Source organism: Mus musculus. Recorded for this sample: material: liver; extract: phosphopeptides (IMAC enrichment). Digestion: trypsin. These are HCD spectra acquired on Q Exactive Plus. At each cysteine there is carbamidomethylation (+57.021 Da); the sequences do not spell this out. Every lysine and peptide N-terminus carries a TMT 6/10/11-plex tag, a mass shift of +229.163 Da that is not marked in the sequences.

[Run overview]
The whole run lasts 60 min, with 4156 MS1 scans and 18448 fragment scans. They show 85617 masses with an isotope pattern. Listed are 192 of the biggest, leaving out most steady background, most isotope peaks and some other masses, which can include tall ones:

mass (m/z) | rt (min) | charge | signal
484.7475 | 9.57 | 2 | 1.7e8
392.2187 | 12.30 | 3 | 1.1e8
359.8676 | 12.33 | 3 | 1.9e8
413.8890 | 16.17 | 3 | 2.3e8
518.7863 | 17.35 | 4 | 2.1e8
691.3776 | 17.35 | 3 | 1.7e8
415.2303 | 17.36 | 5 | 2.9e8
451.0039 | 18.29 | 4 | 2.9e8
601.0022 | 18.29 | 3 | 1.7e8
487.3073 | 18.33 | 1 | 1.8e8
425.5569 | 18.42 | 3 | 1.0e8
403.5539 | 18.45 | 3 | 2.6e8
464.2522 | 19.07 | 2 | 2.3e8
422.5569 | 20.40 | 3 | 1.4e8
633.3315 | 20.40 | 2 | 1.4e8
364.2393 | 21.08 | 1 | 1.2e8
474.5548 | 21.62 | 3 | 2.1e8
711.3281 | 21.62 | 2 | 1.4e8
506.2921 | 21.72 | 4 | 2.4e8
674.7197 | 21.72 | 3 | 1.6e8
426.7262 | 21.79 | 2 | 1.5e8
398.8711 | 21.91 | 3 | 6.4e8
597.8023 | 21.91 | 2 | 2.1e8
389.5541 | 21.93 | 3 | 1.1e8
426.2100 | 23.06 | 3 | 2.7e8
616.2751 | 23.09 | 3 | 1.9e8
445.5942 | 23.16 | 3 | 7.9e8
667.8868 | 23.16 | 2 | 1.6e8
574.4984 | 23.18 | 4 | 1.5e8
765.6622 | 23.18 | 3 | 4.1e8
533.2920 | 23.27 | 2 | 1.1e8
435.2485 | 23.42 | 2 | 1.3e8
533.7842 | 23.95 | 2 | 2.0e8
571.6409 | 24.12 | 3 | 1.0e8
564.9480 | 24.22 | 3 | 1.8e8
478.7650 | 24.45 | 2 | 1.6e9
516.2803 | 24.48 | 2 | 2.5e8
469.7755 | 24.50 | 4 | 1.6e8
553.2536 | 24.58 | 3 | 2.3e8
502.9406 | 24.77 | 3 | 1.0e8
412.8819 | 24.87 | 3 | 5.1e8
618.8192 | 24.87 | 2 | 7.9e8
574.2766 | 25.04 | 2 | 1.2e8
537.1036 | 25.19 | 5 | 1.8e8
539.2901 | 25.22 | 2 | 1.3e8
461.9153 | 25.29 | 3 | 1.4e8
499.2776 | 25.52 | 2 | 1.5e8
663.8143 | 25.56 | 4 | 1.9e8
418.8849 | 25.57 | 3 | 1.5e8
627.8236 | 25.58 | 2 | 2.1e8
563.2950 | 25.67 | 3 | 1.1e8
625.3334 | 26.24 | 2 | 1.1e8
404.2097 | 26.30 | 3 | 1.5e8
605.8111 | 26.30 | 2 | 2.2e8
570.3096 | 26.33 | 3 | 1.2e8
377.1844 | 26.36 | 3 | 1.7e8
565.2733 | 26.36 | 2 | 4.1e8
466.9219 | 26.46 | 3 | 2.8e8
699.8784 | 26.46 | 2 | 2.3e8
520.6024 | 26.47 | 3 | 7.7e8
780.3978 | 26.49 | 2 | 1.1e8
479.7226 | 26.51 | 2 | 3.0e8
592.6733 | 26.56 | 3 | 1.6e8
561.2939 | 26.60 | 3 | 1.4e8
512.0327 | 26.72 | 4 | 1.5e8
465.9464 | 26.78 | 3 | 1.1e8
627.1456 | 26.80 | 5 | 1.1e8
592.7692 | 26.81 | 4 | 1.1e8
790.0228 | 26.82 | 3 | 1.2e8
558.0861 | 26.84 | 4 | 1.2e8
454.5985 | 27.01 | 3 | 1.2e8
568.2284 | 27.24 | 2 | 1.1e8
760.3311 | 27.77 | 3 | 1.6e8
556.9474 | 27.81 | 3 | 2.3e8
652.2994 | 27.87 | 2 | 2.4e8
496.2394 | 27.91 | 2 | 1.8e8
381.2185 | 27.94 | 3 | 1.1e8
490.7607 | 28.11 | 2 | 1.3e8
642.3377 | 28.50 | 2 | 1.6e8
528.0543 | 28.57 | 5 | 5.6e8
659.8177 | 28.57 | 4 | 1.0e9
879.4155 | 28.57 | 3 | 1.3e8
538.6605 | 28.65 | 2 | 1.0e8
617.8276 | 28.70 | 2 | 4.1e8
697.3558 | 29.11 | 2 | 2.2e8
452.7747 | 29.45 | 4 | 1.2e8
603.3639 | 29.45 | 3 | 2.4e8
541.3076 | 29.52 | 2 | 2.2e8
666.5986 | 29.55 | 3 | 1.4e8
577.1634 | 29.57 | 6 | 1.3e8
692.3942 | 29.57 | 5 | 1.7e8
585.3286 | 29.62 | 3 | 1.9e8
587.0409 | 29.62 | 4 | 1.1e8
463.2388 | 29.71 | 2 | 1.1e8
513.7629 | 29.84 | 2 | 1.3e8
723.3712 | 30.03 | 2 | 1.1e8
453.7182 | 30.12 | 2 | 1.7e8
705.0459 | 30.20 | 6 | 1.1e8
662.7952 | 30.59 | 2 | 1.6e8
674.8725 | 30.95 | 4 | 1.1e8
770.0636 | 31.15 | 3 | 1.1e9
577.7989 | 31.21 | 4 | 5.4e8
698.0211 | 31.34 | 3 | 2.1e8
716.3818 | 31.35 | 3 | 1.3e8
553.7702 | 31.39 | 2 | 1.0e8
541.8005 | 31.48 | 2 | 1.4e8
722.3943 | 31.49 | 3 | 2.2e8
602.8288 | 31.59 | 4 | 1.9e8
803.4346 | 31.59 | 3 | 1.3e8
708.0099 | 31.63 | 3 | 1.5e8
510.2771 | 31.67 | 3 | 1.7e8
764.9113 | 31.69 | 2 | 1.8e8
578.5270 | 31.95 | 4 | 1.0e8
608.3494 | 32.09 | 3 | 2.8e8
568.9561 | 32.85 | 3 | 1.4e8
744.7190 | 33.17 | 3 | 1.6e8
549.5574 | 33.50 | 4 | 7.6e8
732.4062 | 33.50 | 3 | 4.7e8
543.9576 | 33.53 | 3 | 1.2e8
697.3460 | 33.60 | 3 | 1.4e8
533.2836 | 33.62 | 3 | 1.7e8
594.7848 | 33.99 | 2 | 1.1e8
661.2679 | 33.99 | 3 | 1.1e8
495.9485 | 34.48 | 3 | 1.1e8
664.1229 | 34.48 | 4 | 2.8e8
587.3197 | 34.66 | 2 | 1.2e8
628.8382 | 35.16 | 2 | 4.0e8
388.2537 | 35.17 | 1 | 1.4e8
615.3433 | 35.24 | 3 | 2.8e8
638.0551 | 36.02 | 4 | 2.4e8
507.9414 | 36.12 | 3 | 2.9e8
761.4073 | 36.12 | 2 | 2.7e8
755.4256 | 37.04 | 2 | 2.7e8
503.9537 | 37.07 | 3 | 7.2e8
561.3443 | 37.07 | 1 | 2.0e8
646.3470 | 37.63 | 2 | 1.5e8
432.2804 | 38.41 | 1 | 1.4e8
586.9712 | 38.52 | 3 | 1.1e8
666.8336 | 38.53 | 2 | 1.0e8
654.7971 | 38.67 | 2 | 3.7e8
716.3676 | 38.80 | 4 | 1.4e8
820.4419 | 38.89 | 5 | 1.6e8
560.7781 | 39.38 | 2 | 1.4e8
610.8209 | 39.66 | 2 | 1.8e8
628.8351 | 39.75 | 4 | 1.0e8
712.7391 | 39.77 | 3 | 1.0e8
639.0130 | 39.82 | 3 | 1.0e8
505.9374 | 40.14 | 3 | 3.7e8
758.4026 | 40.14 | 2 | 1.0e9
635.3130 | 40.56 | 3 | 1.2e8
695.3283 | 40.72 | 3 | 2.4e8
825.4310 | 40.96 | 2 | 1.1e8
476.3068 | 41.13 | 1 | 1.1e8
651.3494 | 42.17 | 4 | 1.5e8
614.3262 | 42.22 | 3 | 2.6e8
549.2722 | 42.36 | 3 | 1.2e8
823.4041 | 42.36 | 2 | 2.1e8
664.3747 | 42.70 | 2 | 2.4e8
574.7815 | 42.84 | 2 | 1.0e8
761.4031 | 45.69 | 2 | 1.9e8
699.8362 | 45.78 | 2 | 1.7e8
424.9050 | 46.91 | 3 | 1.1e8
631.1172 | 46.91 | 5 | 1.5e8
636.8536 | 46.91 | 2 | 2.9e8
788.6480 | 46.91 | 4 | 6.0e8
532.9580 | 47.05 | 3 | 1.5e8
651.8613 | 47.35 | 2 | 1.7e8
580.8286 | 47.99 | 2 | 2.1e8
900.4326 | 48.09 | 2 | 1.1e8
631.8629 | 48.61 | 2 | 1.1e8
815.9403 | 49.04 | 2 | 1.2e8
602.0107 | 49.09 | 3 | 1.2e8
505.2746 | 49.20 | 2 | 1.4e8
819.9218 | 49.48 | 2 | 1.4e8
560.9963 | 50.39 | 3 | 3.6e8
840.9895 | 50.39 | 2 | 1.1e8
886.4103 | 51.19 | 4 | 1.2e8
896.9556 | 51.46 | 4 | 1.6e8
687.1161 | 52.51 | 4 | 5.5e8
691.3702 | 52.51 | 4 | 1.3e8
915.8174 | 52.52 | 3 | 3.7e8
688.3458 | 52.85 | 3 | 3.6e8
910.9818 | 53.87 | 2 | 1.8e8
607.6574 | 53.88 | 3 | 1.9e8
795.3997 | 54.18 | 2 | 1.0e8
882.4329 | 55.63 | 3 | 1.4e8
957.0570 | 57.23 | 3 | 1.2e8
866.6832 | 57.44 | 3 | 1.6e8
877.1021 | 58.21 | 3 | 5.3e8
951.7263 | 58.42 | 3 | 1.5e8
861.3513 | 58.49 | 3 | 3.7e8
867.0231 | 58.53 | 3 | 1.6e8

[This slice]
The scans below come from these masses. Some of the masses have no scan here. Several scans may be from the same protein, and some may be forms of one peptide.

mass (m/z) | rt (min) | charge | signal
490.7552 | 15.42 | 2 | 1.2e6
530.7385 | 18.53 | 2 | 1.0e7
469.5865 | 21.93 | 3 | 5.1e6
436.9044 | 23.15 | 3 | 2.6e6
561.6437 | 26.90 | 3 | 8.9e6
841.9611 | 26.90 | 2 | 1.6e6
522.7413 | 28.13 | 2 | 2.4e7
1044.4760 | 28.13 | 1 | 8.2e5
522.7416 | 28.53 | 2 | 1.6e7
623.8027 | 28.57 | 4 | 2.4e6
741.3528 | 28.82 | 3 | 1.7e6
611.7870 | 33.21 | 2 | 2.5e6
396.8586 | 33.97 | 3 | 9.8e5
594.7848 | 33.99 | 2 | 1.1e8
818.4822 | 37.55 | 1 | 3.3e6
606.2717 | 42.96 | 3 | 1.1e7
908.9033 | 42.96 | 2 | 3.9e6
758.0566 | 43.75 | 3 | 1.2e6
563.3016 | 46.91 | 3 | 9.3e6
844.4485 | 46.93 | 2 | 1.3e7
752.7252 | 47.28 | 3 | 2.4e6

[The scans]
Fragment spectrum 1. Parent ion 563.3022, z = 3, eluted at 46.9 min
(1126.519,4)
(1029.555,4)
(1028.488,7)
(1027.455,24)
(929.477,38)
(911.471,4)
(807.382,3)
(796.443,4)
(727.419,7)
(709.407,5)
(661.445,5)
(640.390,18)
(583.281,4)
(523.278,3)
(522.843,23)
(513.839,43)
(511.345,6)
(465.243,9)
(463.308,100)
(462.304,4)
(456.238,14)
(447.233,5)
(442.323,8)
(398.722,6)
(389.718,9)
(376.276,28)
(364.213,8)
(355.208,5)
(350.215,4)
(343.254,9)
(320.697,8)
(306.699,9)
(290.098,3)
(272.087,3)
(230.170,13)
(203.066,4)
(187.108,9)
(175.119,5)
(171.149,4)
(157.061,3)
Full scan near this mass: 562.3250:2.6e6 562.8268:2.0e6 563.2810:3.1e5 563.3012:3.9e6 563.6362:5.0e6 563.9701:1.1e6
Assignment: LVS(+79.97)ESSDVVSK, probability 99%
Protein: Keratin, type II cytoskeletal 8 (Krt8, P11679) (or a close relative)
Fragment annotation: 463.308 = y2; 929.477 = b7-H3PO4; 376.276 = y1; 1027.455 = b7; 640.390 = b4-H3PO4; 230.170 = whole tag; 343.254 = b1; 187.108 = int(VS); 442.323 = b2; 727.419 = b5-H3PO4; 511.345 = b3-H3PO4; 661.445 = y4; 203.066 = int(SD); 1126.519 = b8; 272.087 = int(SSD-H2O); 290.098 = int(SSD); 807.382 = b5-H2O

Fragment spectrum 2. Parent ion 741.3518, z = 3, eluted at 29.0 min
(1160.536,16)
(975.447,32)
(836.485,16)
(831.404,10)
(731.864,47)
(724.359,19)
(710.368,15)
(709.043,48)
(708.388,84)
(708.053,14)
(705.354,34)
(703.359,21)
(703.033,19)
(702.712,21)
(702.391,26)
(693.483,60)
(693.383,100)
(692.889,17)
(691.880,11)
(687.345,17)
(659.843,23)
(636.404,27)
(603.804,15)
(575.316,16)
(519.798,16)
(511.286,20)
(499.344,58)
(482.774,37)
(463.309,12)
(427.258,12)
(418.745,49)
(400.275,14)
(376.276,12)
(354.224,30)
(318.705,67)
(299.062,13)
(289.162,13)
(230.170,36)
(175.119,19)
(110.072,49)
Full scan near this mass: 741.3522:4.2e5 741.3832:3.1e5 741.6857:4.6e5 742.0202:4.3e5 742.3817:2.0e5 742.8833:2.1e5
Assignment: GLVHAEQGQGSGS(+79.97)PTGSSTR, probability 90%
Protein: Mitochondrial potassium channel (Ccdc51, Q3URS9)
Fragment annotation: 318.705 = b4^2; 499.344 = b3; 110.072 = immonium H; 418.745 = b6^2; 482.774 = b7^2; 230.170 = whole tag; 705.354 = y7; 975.447 = y11-H3PO4; 354.224 = b5^2; 636.404 = b4; 511.286 = b8^2; 175.119 = y1; 687.345 = y7-H2O; 575.316 = b9^2; 836.485 = b6; 1160.536 = y13-H3PO4; 710.368 = b13-H3PO4^2; 400.275 = b2; 831.404 = y9-H3PO4

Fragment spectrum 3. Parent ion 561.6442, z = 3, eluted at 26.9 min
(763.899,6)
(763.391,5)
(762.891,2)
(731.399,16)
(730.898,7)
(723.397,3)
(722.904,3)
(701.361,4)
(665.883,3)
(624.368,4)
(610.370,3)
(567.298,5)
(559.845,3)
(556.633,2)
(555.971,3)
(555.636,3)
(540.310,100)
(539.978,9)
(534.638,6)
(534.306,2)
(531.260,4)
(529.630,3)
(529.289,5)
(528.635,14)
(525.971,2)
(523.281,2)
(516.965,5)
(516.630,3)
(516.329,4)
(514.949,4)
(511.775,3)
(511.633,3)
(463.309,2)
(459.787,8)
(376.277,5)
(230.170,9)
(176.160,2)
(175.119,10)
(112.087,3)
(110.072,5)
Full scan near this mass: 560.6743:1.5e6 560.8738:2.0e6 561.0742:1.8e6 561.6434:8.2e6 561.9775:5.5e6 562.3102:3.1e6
Assignment: TKTEISEM(+15.99)NR, probability 90%
Protein: Keratin, type II cytoskeletal 8 (Krt8, P11679) (or a close relative)
Fragment annotation: 540.310 = p-CH4SO^3; 175.119 = y1; 230.170 = whole tag; 459.787 = b4^2; 624.368 = b7^2; 701.361 = y6-CH4SO; 516.329 = b5^2; 112.087 = immonium R-NH3; 559.845 = b6^2; 555.971 = p-NH3^3; 555.636 = p-H2O^3

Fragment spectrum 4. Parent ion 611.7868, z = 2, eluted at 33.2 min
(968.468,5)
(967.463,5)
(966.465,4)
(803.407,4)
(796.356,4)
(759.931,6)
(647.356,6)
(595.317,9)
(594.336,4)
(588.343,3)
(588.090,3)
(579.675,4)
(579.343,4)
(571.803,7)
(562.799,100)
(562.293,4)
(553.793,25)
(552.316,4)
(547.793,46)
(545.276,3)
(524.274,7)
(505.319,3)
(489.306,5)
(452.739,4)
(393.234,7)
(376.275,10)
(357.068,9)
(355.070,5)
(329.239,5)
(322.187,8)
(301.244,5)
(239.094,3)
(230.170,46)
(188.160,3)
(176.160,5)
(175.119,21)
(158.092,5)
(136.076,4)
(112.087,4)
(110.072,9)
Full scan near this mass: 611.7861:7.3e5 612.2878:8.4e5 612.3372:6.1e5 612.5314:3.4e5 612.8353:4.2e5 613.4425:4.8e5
Assignment: VGSSSSS(+79.97)FR, probability 55% / VGSSSS(+79.97)SFR, probability 30% / VGSS(+79.97)SSSFR, probability 5% / VGSSS(+79.97)SSFR, probability 5%
The fragments leave the site open.
Protein: Keratin, type II cytoskeletal 8 (Krt8, P11679) (or a close relative)
Fragment annotation (first sequence): 562.799 = p-H3PO4^2; 230.170 = whole tag; 175.119 = y1; 322.187 = y2; 647.356 = b5; 158.092 = y1-NH3; 329.239 = b1; 301.244 = a1; 803.407 = b7-H3PO4; 112.087 = immonium R-NH3; 796.356 = y8-H3PO4

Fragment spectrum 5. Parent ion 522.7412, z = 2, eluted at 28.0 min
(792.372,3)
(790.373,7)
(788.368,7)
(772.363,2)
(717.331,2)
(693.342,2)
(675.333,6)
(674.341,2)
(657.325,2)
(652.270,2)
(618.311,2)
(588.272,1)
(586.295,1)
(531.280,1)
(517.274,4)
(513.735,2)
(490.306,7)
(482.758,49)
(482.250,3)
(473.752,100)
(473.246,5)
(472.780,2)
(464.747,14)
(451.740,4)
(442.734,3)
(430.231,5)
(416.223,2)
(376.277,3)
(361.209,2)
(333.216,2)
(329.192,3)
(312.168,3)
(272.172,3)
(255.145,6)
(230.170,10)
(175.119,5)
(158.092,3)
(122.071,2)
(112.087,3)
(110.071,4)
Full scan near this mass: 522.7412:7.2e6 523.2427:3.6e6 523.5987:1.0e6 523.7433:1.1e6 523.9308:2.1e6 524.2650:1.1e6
Assignment: MS(+79.97)TSGPR, probability 99%
Protein: Keratin, type II cytoskeletal 8 (Krt8, P11679) (or a close relative)
Fragment annotation: 473.752 = p-H3PO4^2; 230.170 = whole tag; 255.145 = y2-NH3; 675.333 = b5-H3PO4; 175.119 = y1; 430.231 = b2-H3PO4; 517.274 = y5; 329.192 = y3; 112.087 = immonium R-NH3; 158.092 = y1-NH3; 272.172 = y2; 312.168 = y3-NH3; 361.209 = b1; 333.216 = a1; 513.735 = p-H2O^2; 416.223 = y4; 618.311 = b4-H3PO4; 531.280 = b3-H3PO4; 586.295 = y6-H3PO4

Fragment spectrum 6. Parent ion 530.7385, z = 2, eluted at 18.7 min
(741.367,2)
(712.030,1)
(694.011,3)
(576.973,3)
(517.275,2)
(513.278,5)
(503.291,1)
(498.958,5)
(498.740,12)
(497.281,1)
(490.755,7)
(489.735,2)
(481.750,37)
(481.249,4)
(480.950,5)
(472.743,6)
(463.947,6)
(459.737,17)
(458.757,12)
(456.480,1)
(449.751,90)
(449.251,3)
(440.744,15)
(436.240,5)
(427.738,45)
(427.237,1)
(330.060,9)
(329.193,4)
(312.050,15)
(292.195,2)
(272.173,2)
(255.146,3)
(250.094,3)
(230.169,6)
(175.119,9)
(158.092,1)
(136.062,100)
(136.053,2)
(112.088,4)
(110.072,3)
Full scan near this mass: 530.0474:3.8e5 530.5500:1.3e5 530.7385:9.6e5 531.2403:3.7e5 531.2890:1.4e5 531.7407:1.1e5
Compared with scan 5, the neutral mass is about 15.99 Da heavier. The peaks in common include that scan's y1, y2, y3 and y5.
Assignment: M(+15.99)S(+79.97)TSGPR, probability 80% / M(+15.99)STS(+79.97)GPR, probability 5%
The fragments leave the site open.
Protein: Keratin, type II cytoskeletal 8 (Krt8, P11679) (or a close relative)
Fragment annotation (first sequence): 481.750 = p-H3PO4^2; 498.740 = p-CH4SO^2; 175.119 = y1; 230.169 = whole tag; 112.088 = immonium R-NH3; 329.193 = y3; 255.146 = y2-NH3; 517.275 = y5; 272.173 = y2; 158.092 = y1-NH3

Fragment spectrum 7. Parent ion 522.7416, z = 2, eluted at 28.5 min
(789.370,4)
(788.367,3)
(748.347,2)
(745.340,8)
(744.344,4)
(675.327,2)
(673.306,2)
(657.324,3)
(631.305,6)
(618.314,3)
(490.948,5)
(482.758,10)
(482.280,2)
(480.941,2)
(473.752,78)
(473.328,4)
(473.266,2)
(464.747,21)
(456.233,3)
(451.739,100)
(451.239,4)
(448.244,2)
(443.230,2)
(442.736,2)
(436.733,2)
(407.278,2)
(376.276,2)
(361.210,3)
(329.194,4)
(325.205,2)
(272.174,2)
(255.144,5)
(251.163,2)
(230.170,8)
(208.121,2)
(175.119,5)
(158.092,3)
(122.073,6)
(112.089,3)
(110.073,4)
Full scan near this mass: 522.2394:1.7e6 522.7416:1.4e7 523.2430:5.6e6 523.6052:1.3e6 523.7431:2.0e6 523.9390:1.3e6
Same precursor as scan 5 and at about the same time. A modification may sit on another residue here, which would move the fragments between the two sites. Shared peaks include that scan's b1, y1, y2 and y3.
Assignment: MSTS(+79.97)GPR, probability 60% / MST(+79.97)SGPR, probability 35%
The fragments leave the site open.
Protein: Keratin, type II cytoskeletal 8 (Krt8, P11679) (or a close relative)
Fragment annotation (first sequence): 473.752 = p-H3PO4^2; 230.170 = whole tag; 255.144 = y2-NH3; 175.119 = y1; 329.194 = y3; 361.210 = b1; 158.092 = y1-NH3; 618.314 = b4-H3PO4; 112.089 = immonium R-NH3; 272.174 = y2; 448.244 = b2

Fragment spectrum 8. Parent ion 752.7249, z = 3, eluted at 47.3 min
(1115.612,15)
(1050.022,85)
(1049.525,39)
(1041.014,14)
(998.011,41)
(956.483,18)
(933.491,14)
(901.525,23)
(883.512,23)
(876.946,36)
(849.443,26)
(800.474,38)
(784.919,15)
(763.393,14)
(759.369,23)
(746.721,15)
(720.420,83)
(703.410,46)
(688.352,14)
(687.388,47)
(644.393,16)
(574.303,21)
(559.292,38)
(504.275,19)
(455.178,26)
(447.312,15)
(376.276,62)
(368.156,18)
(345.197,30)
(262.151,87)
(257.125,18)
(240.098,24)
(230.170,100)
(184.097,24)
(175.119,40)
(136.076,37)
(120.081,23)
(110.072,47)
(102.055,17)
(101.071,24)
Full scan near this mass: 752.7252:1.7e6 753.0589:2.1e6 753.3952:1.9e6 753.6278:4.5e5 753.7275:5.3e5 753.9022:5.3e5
Assignment: DVDEAYMNKVELESR, probability 99%
Protein: Keratin, type II cytoskeletal 8 (Krt8, P11679) (or a close relative)
Fragment annotation: 230.170 = whole tag; 262.151 = y2; 998.011 = b13^2; 175.119 = y1; 559.292 = b3; 136.076 = immonium Y; 876.946 = b11^2; 345.197 = b1; 849.443 = y12^2; 759.369 = b5; 504.275 = y4; 956.483 = y14^2; 102.055 = immonium E; 746.721 = p-H2O^3; 784.919 = y11^2; 933.491 = b12^2

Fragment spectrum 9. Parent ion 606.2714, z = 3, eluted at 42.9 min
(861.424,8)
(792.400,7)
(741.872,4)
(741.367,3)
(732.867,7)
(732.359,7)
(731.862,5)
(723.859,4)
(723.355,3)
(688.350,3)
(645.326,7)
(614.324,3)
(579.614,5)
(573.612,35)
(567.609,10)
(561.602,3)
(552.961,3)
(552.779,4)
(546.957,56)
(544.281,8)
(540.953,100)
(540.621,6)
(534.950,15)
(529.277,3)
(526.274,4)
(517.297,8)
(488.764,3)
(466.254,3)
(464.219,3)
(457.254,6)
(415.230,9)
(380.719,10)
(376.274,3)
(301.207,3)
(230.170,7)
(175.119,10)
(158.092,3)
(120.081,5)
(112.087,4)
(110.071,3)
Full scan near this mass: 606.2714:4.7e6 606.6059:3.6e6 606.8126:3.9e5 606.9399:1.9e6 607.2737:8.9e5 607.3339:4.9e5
Assignment: AFS(+79.97)SRS(+79.97)FTSGPGAR, probability 90%
Protein: Keratin, type II cytoskeletal 8 (Krt8, P11679) (or a close relative)
Fragment annotation: 573.612 = p-H3PO4^3; 380.719 = b5-H3PO4^2; 175.119 = y1; 544.281 = y6; 517.297 = b3-H3PO4; 861.424 = y9-H3PO4; 230.170 = whole tag; 792.400 = y8; 645.326 = y7; 457.254 = y5; 120.081 = immonium F; 112.087 = immonium R-NH3; 526.274 = y6-H2O; 552.779 = y11-H3PO4^2; 464.219 = b6-H3PO4^2; 301.207 = b1; 158.092 = y1-NH3

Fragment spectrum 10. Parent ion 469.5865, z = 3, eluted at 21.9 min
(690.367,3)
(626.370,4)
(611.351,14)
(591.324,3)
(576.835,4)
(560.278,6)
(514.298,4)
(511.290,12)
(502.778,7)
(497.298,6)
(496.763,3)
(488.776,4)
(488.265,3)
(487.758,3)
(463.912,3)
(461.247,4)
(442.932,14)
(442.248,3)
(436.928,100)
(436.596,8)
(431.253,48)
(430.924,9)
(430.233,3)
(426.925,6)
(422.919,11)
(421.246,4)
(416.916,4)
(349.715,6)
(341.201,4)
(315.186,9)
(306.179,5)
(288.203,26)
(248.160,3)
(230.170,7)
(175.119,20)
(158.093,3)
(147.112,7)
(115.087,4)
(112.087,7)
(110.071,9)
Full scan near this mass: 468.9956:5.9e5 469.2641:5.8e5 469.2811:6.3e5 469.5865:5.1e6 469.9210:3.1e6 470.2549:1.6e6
Assignment: RS(+79.97)SRPPEIR, probability 60% / RSS(+79.97)RPPEIR, probability 35%
The fragments leave the site open.
Protein: RAS guanyl-releasing protein 2 (Rasgrp2, Q9QUG9)
Fragment annotation (first sequence): 436.928 = p-H3PO4^3; 288.203 = y2; 175.119 = y1; 611.351 = y5; 511.290 = b7-H3PO4^2; 112.087 = immonium R-NH3; 230.170 = whole tag; 349.715 = b4-H3PO4^2; 560.278 = b7^2; 306.179 = y5^2; 514.298 = y4; 463.912 = p-NH3^3; 158.093 = y1-NH3

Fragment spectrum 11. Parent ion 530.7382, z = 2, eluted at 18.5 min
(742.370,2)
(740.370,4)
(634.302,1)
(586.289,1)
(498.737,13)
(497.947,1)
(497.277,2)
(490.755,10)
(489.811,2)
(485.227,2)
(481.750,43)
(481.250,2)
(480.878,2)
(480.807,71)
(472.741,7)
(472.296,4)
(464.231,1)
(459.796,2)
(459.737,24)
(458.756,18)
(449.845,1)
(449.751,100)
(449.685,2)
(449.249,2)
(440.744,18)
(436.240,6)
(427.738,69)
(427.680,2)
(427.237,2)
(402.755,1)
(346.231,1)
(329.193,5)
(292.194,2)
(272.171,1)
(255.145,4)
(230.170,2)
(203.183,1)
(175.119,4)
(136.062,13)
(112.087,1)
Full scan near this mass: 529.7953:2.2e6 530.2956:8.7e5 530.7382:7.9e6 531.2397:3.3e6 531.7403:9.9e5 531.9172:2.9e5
Relative to scan 5, the neutral mass is about 15.99 Da heavier. The peaks in common include scan 5's y1, y2 and y3.
Assignment: M(+15.99)STS(+79.97)GPR, probability 60% / M(+15.99)ST(+79.97)SGPR, probability 20% / M(+15.99)S(+79.97)TSGPR, probability 10%
The fragments leave the site open.
Protein: Keratin, type II cytoskeletal 8 (Krt8, P11679) (or a close relative)
Fragment annotation (first sequence): 481.750 = p-H3PO4^2; 498.737 = p-CH4SO^2; 436.240 = a2; 329.193 = y3; 255.145 = y2-NH3; 175.119 = y1; 230.170 = whole tag; 586.289 = y6-H3PO4; 112.087 = immonium R-NH3; 272.171 = y2; 464.231 = b2; 634.302 = b4-H3PO4

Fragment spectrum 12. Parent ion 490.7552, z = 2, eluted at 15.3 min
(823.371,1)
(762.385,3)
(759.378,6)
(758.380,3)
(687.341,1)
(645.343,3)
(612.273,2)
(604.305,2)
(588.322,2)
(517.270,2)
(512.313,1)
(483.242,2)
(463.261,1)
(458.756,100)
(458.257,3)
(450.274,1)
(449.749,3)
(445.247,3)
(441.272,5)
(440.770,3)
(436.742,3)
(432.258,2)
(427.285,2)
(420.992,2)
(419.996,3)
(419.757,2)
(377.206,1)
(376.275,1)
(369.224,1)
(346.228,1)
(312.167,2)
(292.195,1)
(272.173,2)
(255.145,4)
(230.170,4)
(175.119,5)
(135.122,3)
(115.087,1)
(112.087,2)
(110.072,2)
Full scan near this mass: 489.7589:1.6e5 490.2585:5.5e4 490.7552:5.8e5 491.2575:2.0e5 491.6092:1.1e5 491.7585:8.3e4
Compared with scan 5, this peptide measures about 63.97 Da lighter. Recurring here: that scan's y1, y2 and y5.
Assignment: M(+15.99)STSGPR, probability 90%
Protein: Keratin, type II cytoskeletal 8 (Krt8, P11679) (or a close relative)
Fragment annotation: 458.756 = p-CH4SO^2; 175.119 = y1; 230.170 = whole tag; 255.145 = y2-NH3; 645.343 = b5-CH4SO; 312.167 = y3-NH3; 112.087 = immonium R-NH3; 604.305 = y6; 588.322 = b4-CH4SO; 517.270 = y5; 272.173 = y2; 377.206 = b1

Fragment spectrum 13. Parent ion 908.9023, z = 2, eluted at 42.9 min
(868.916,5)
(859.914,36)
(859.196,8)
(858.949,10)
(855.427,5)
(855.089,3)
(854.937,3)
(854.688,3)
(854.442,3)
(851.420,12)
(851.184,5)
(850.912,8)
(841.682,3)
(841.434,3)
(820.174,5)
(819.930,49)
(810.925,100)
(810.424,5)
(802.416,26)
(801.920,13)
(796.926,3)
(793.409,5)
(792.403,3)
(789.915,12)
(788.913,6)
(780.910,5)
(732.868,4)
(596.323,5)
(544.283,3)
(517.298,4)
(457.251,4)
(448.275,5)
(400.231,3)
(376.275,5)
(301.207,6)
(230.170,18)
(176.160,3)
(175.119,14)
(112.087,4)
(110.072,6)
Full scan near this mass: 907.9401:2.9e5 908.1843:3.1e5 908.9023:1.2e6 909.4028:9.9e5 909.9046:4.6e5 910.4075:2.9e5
Assignment: AFS(+79.97)SRS(+79.97)FTSGPGAR, probability 45% / AFS(+79.97)S(+79.97)RSFTSGPGAR, probability 35% / AFSS(+79.97)RS(+79.97)FTSGPGAR, probability 10%
The fragments leave the site open.
Protein: Keratin, type II cytoskeletal 8 (Krt8, P11679) (or a close relative)
Fragment annotation (first sequence): 859.914 = p-H3PO4^2; 230.170 = whole tag; 175.119 = y1; 301.207 = b1; 448.275 = b2; 457.251 = y5; 517.298 = b3-H3PO4; 112.087 = immonium R-NH3; 792.403 = y8; 400.231 = y4; 544.283 = y6

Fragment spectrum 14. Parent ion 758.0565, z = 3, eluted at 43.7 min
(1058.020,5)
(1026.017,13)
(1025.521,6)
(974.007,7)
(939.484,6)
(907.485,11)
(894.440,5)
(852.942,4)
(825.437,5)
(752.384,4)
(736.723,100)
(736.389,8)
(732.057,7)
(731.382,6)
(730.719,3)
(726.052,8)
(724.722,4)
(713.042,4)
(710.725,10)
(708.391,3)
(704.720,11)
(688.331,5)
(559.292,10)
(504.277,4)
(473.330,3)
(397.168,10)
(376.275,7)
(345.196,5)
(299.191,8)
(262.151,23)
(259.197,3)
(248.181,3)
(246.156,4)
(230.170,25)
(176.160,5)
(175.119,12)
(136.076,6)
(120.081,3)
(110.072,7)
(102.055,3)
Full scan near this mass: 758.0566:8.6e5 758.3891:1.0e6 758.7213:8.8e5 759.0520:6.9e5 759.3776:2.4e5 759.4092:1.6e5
Compared with scan 8, this peptide measures about 15.99 Da heavier. Recurring here: scan 8's b1, b3, y1, y2 and y4.
Assignment: DVDEAYM(+15.99)NKVELESR, probability 90%
Protein: Keratin, type II cytoskeletal 8 (Krt8, P11679) (or a close relative)
Fragment annotation: 736.723 = p-CH4SO^3; 230.170 = whole tag; 262.151 = y2; 175.119 = y1; 559.292 = b3; 136.076 = immonium Y; 345.196 = b1; 688.331 = b4; 504.277 = y4; 752.384 = p-NH3^3; 102.055 = immonium E

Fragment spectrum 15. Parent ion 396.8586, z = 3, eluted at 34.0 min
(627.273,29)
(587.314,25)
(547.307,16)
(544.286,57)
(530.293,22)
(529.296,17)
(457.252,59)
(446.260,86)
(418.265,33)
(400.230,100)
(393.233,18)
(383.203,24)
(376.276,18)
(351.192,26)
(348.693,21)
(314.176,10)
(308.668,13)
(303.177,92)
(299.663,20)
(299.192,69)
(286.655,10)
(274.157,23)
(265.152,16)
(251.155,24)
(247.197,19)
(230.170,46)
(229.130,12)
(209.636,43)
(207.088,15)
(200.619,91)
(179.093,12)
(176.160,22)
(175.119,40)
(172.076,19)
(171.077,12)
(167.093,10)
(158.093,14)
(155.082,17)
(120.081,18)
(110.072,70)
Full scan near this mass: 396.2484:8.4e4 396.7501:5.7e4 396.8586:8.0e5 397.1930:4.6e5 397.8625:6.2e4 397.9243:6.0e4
Against scan 9, this peptide measures about 628.24 Da lighter. The peaks in common include that scan's y1, y5 and y6.
Assignment: S(+79.97)FTSGPGAR, probability 99%
Protein: Keratin, type II cytoskeletal 8 (Krt8, P11679) (or a close relative)
Fragment annotation: 400.230 = y4; 303.177 = y3; 200.619 = y4^2; 446.260 = b2-H3PO4; 457.252 = y5; 544.286 = y6; 230.170 = whole tag; 175.119 = y1; 627.273 = b3-H2O; 383.203 = y4-NH3; 120.081 = immonium F; 155.082 = int(GP); 547.307 = b3-H3PO4; 158.093 = y1-NH3; 229.130 = y5^2

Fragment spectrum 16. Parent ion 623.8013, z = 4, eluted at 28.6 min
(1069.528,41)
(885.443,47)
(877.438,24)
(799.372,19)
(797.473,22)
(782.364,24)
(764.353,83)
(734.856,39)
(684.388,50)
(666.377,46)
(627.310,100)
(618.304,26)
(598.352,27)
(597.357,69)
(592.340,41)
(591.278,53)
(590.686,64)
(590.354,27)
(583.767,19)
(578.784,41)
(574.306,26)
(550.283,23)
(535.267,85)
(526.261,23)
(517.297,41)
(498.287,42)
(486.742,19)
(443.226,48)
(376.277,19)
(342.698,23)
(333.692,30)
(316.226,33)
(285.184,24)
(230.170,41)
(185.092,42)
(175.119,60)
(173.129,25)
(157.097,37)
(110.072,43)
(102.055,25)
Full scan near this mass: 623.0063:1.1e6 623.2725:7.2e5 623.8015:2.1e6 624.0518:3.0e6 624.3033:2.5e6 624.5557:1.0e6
Assignment: AQS(+79.97)VSLEGSAPSPSPTHTHHR, probability 99%
Protein: RAS guanyl-releasing protein 2 (Rasgrp2, Q9QUG9)
Fragment annotation: 627.310 = y11^2; 535.267 = y9^2; 764.353 = b5-H2O; 597.357 = b4-H3PO4; 175.119 = y1; 684.388 = b5-H3PO4; 443.226 = y7^2; 885.443 = y7; 110.072 = immonium H; 185.092 = int(PS); 498.287 = b3-H3PO4; 578.784 = y10^2; 230.170 = whole tag; 1069.528 = y9; 734.856 = y14^2; 157.097 = int(PS-CO); 618.304 = y11-H2O^2; 102.055 = immonium E; 782.364 = b5; 877.438 = b6-H2O; 550.283 = y4; 526.261 = y9-H2O^2; 797.473 = b6-H3PO4; 799.372 = y15^2; 486.742 = y8^2

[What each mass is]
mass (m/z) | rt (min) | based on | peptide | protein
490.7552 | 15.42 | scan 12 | M(+15.99)STSGPR | Krt8 (or a close relative)
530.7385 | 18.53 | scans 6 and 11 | M(+15.99)S(+79.97)TSGPR (site uncertain) | Krt8 (or a close relative)
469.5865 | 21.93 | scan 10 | RS(+79.97)SRPPEIR (site uncertain) | Rasgrp2
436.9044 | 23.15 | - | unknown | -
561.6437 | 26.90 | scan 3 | TKTEISEM(+15.99)NR | Krt8 (or a close relative)
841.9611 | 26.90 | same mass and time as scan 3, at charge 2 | TKTEISEM(+15.99)NR | Krt8 (or a close relative)
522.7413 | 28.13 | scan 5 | MS(+79.97)TSGPR | Krt8 (or a close relative)
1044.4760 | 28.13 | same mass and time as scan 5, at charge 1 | MS(+79.97)TSGPR | Krt8 (or a close relative)
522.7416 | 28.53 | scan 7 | MSTS(+79.97)GPR (site uncertain) | Krt8 (or a close relative)
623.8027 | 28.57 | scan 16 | AQS(+79.97)VSLEGSAPSPSPTHTHHR | Rasgrp2
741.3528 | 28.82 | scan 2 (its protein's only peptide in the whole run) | GLVHAEQGQGSGS(+79.97)PTGSSTR | Ccdc51 (rests on one peptide)
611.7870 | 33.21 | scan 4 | VGSSSSS(+79.97)FR (site uncertain) | Krt8 (or a close relative)
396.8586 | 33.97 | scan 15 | S(+79.97)FTSGPGAR | Krt8 (or a close relative)
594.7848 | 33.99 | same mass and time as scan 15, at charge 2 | S(+79.97)FTSGPGAR | Krt8 (or a close relative)
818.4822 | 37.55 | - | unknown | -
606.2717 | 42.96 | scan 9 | AFS(+79.97)SRS(+79.97)FTSGPGAR | Krt8 (or a close relative)
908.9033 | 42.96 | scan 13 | AFS(+79.97)SRS(+79.97)FTSGPGAR (site uncertain) | Krt8 (or a close relative)
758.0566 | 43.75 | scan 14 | DVDEAYM(+15.99)NKVELESR | Krt8 (or a close relative)
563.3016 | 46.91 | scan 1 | LVS(+79.97)ESSDVVSK | Krt8 (or a close relative)
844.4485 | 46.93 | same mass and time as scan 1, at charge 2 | LVS(+79.97)ESSDVVSK | Krt8 (or a close relative)
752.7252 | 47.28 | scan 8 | DVDEAYMNKVELESR | Krt8 (or a close relative)

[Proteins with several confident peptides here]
- Scans 1, 3, 4, 5, 6, 7, 8, 9, 11, 12, 13, 14 and 15: 7 peptides of Keratin, type II cytoskeletal 8 (Krt8, P11679). These scans cover residues 12-32, 41-49, 205-219, 309-318 and 480-490 of its 490 residues.
- Scans 10 and 16: 2 peptides of RAS guanyl-releasing protein 2 (Rasgrp2, Q9QUG9). These scans cover residues 552-572 and 584-592 of its 608 residues.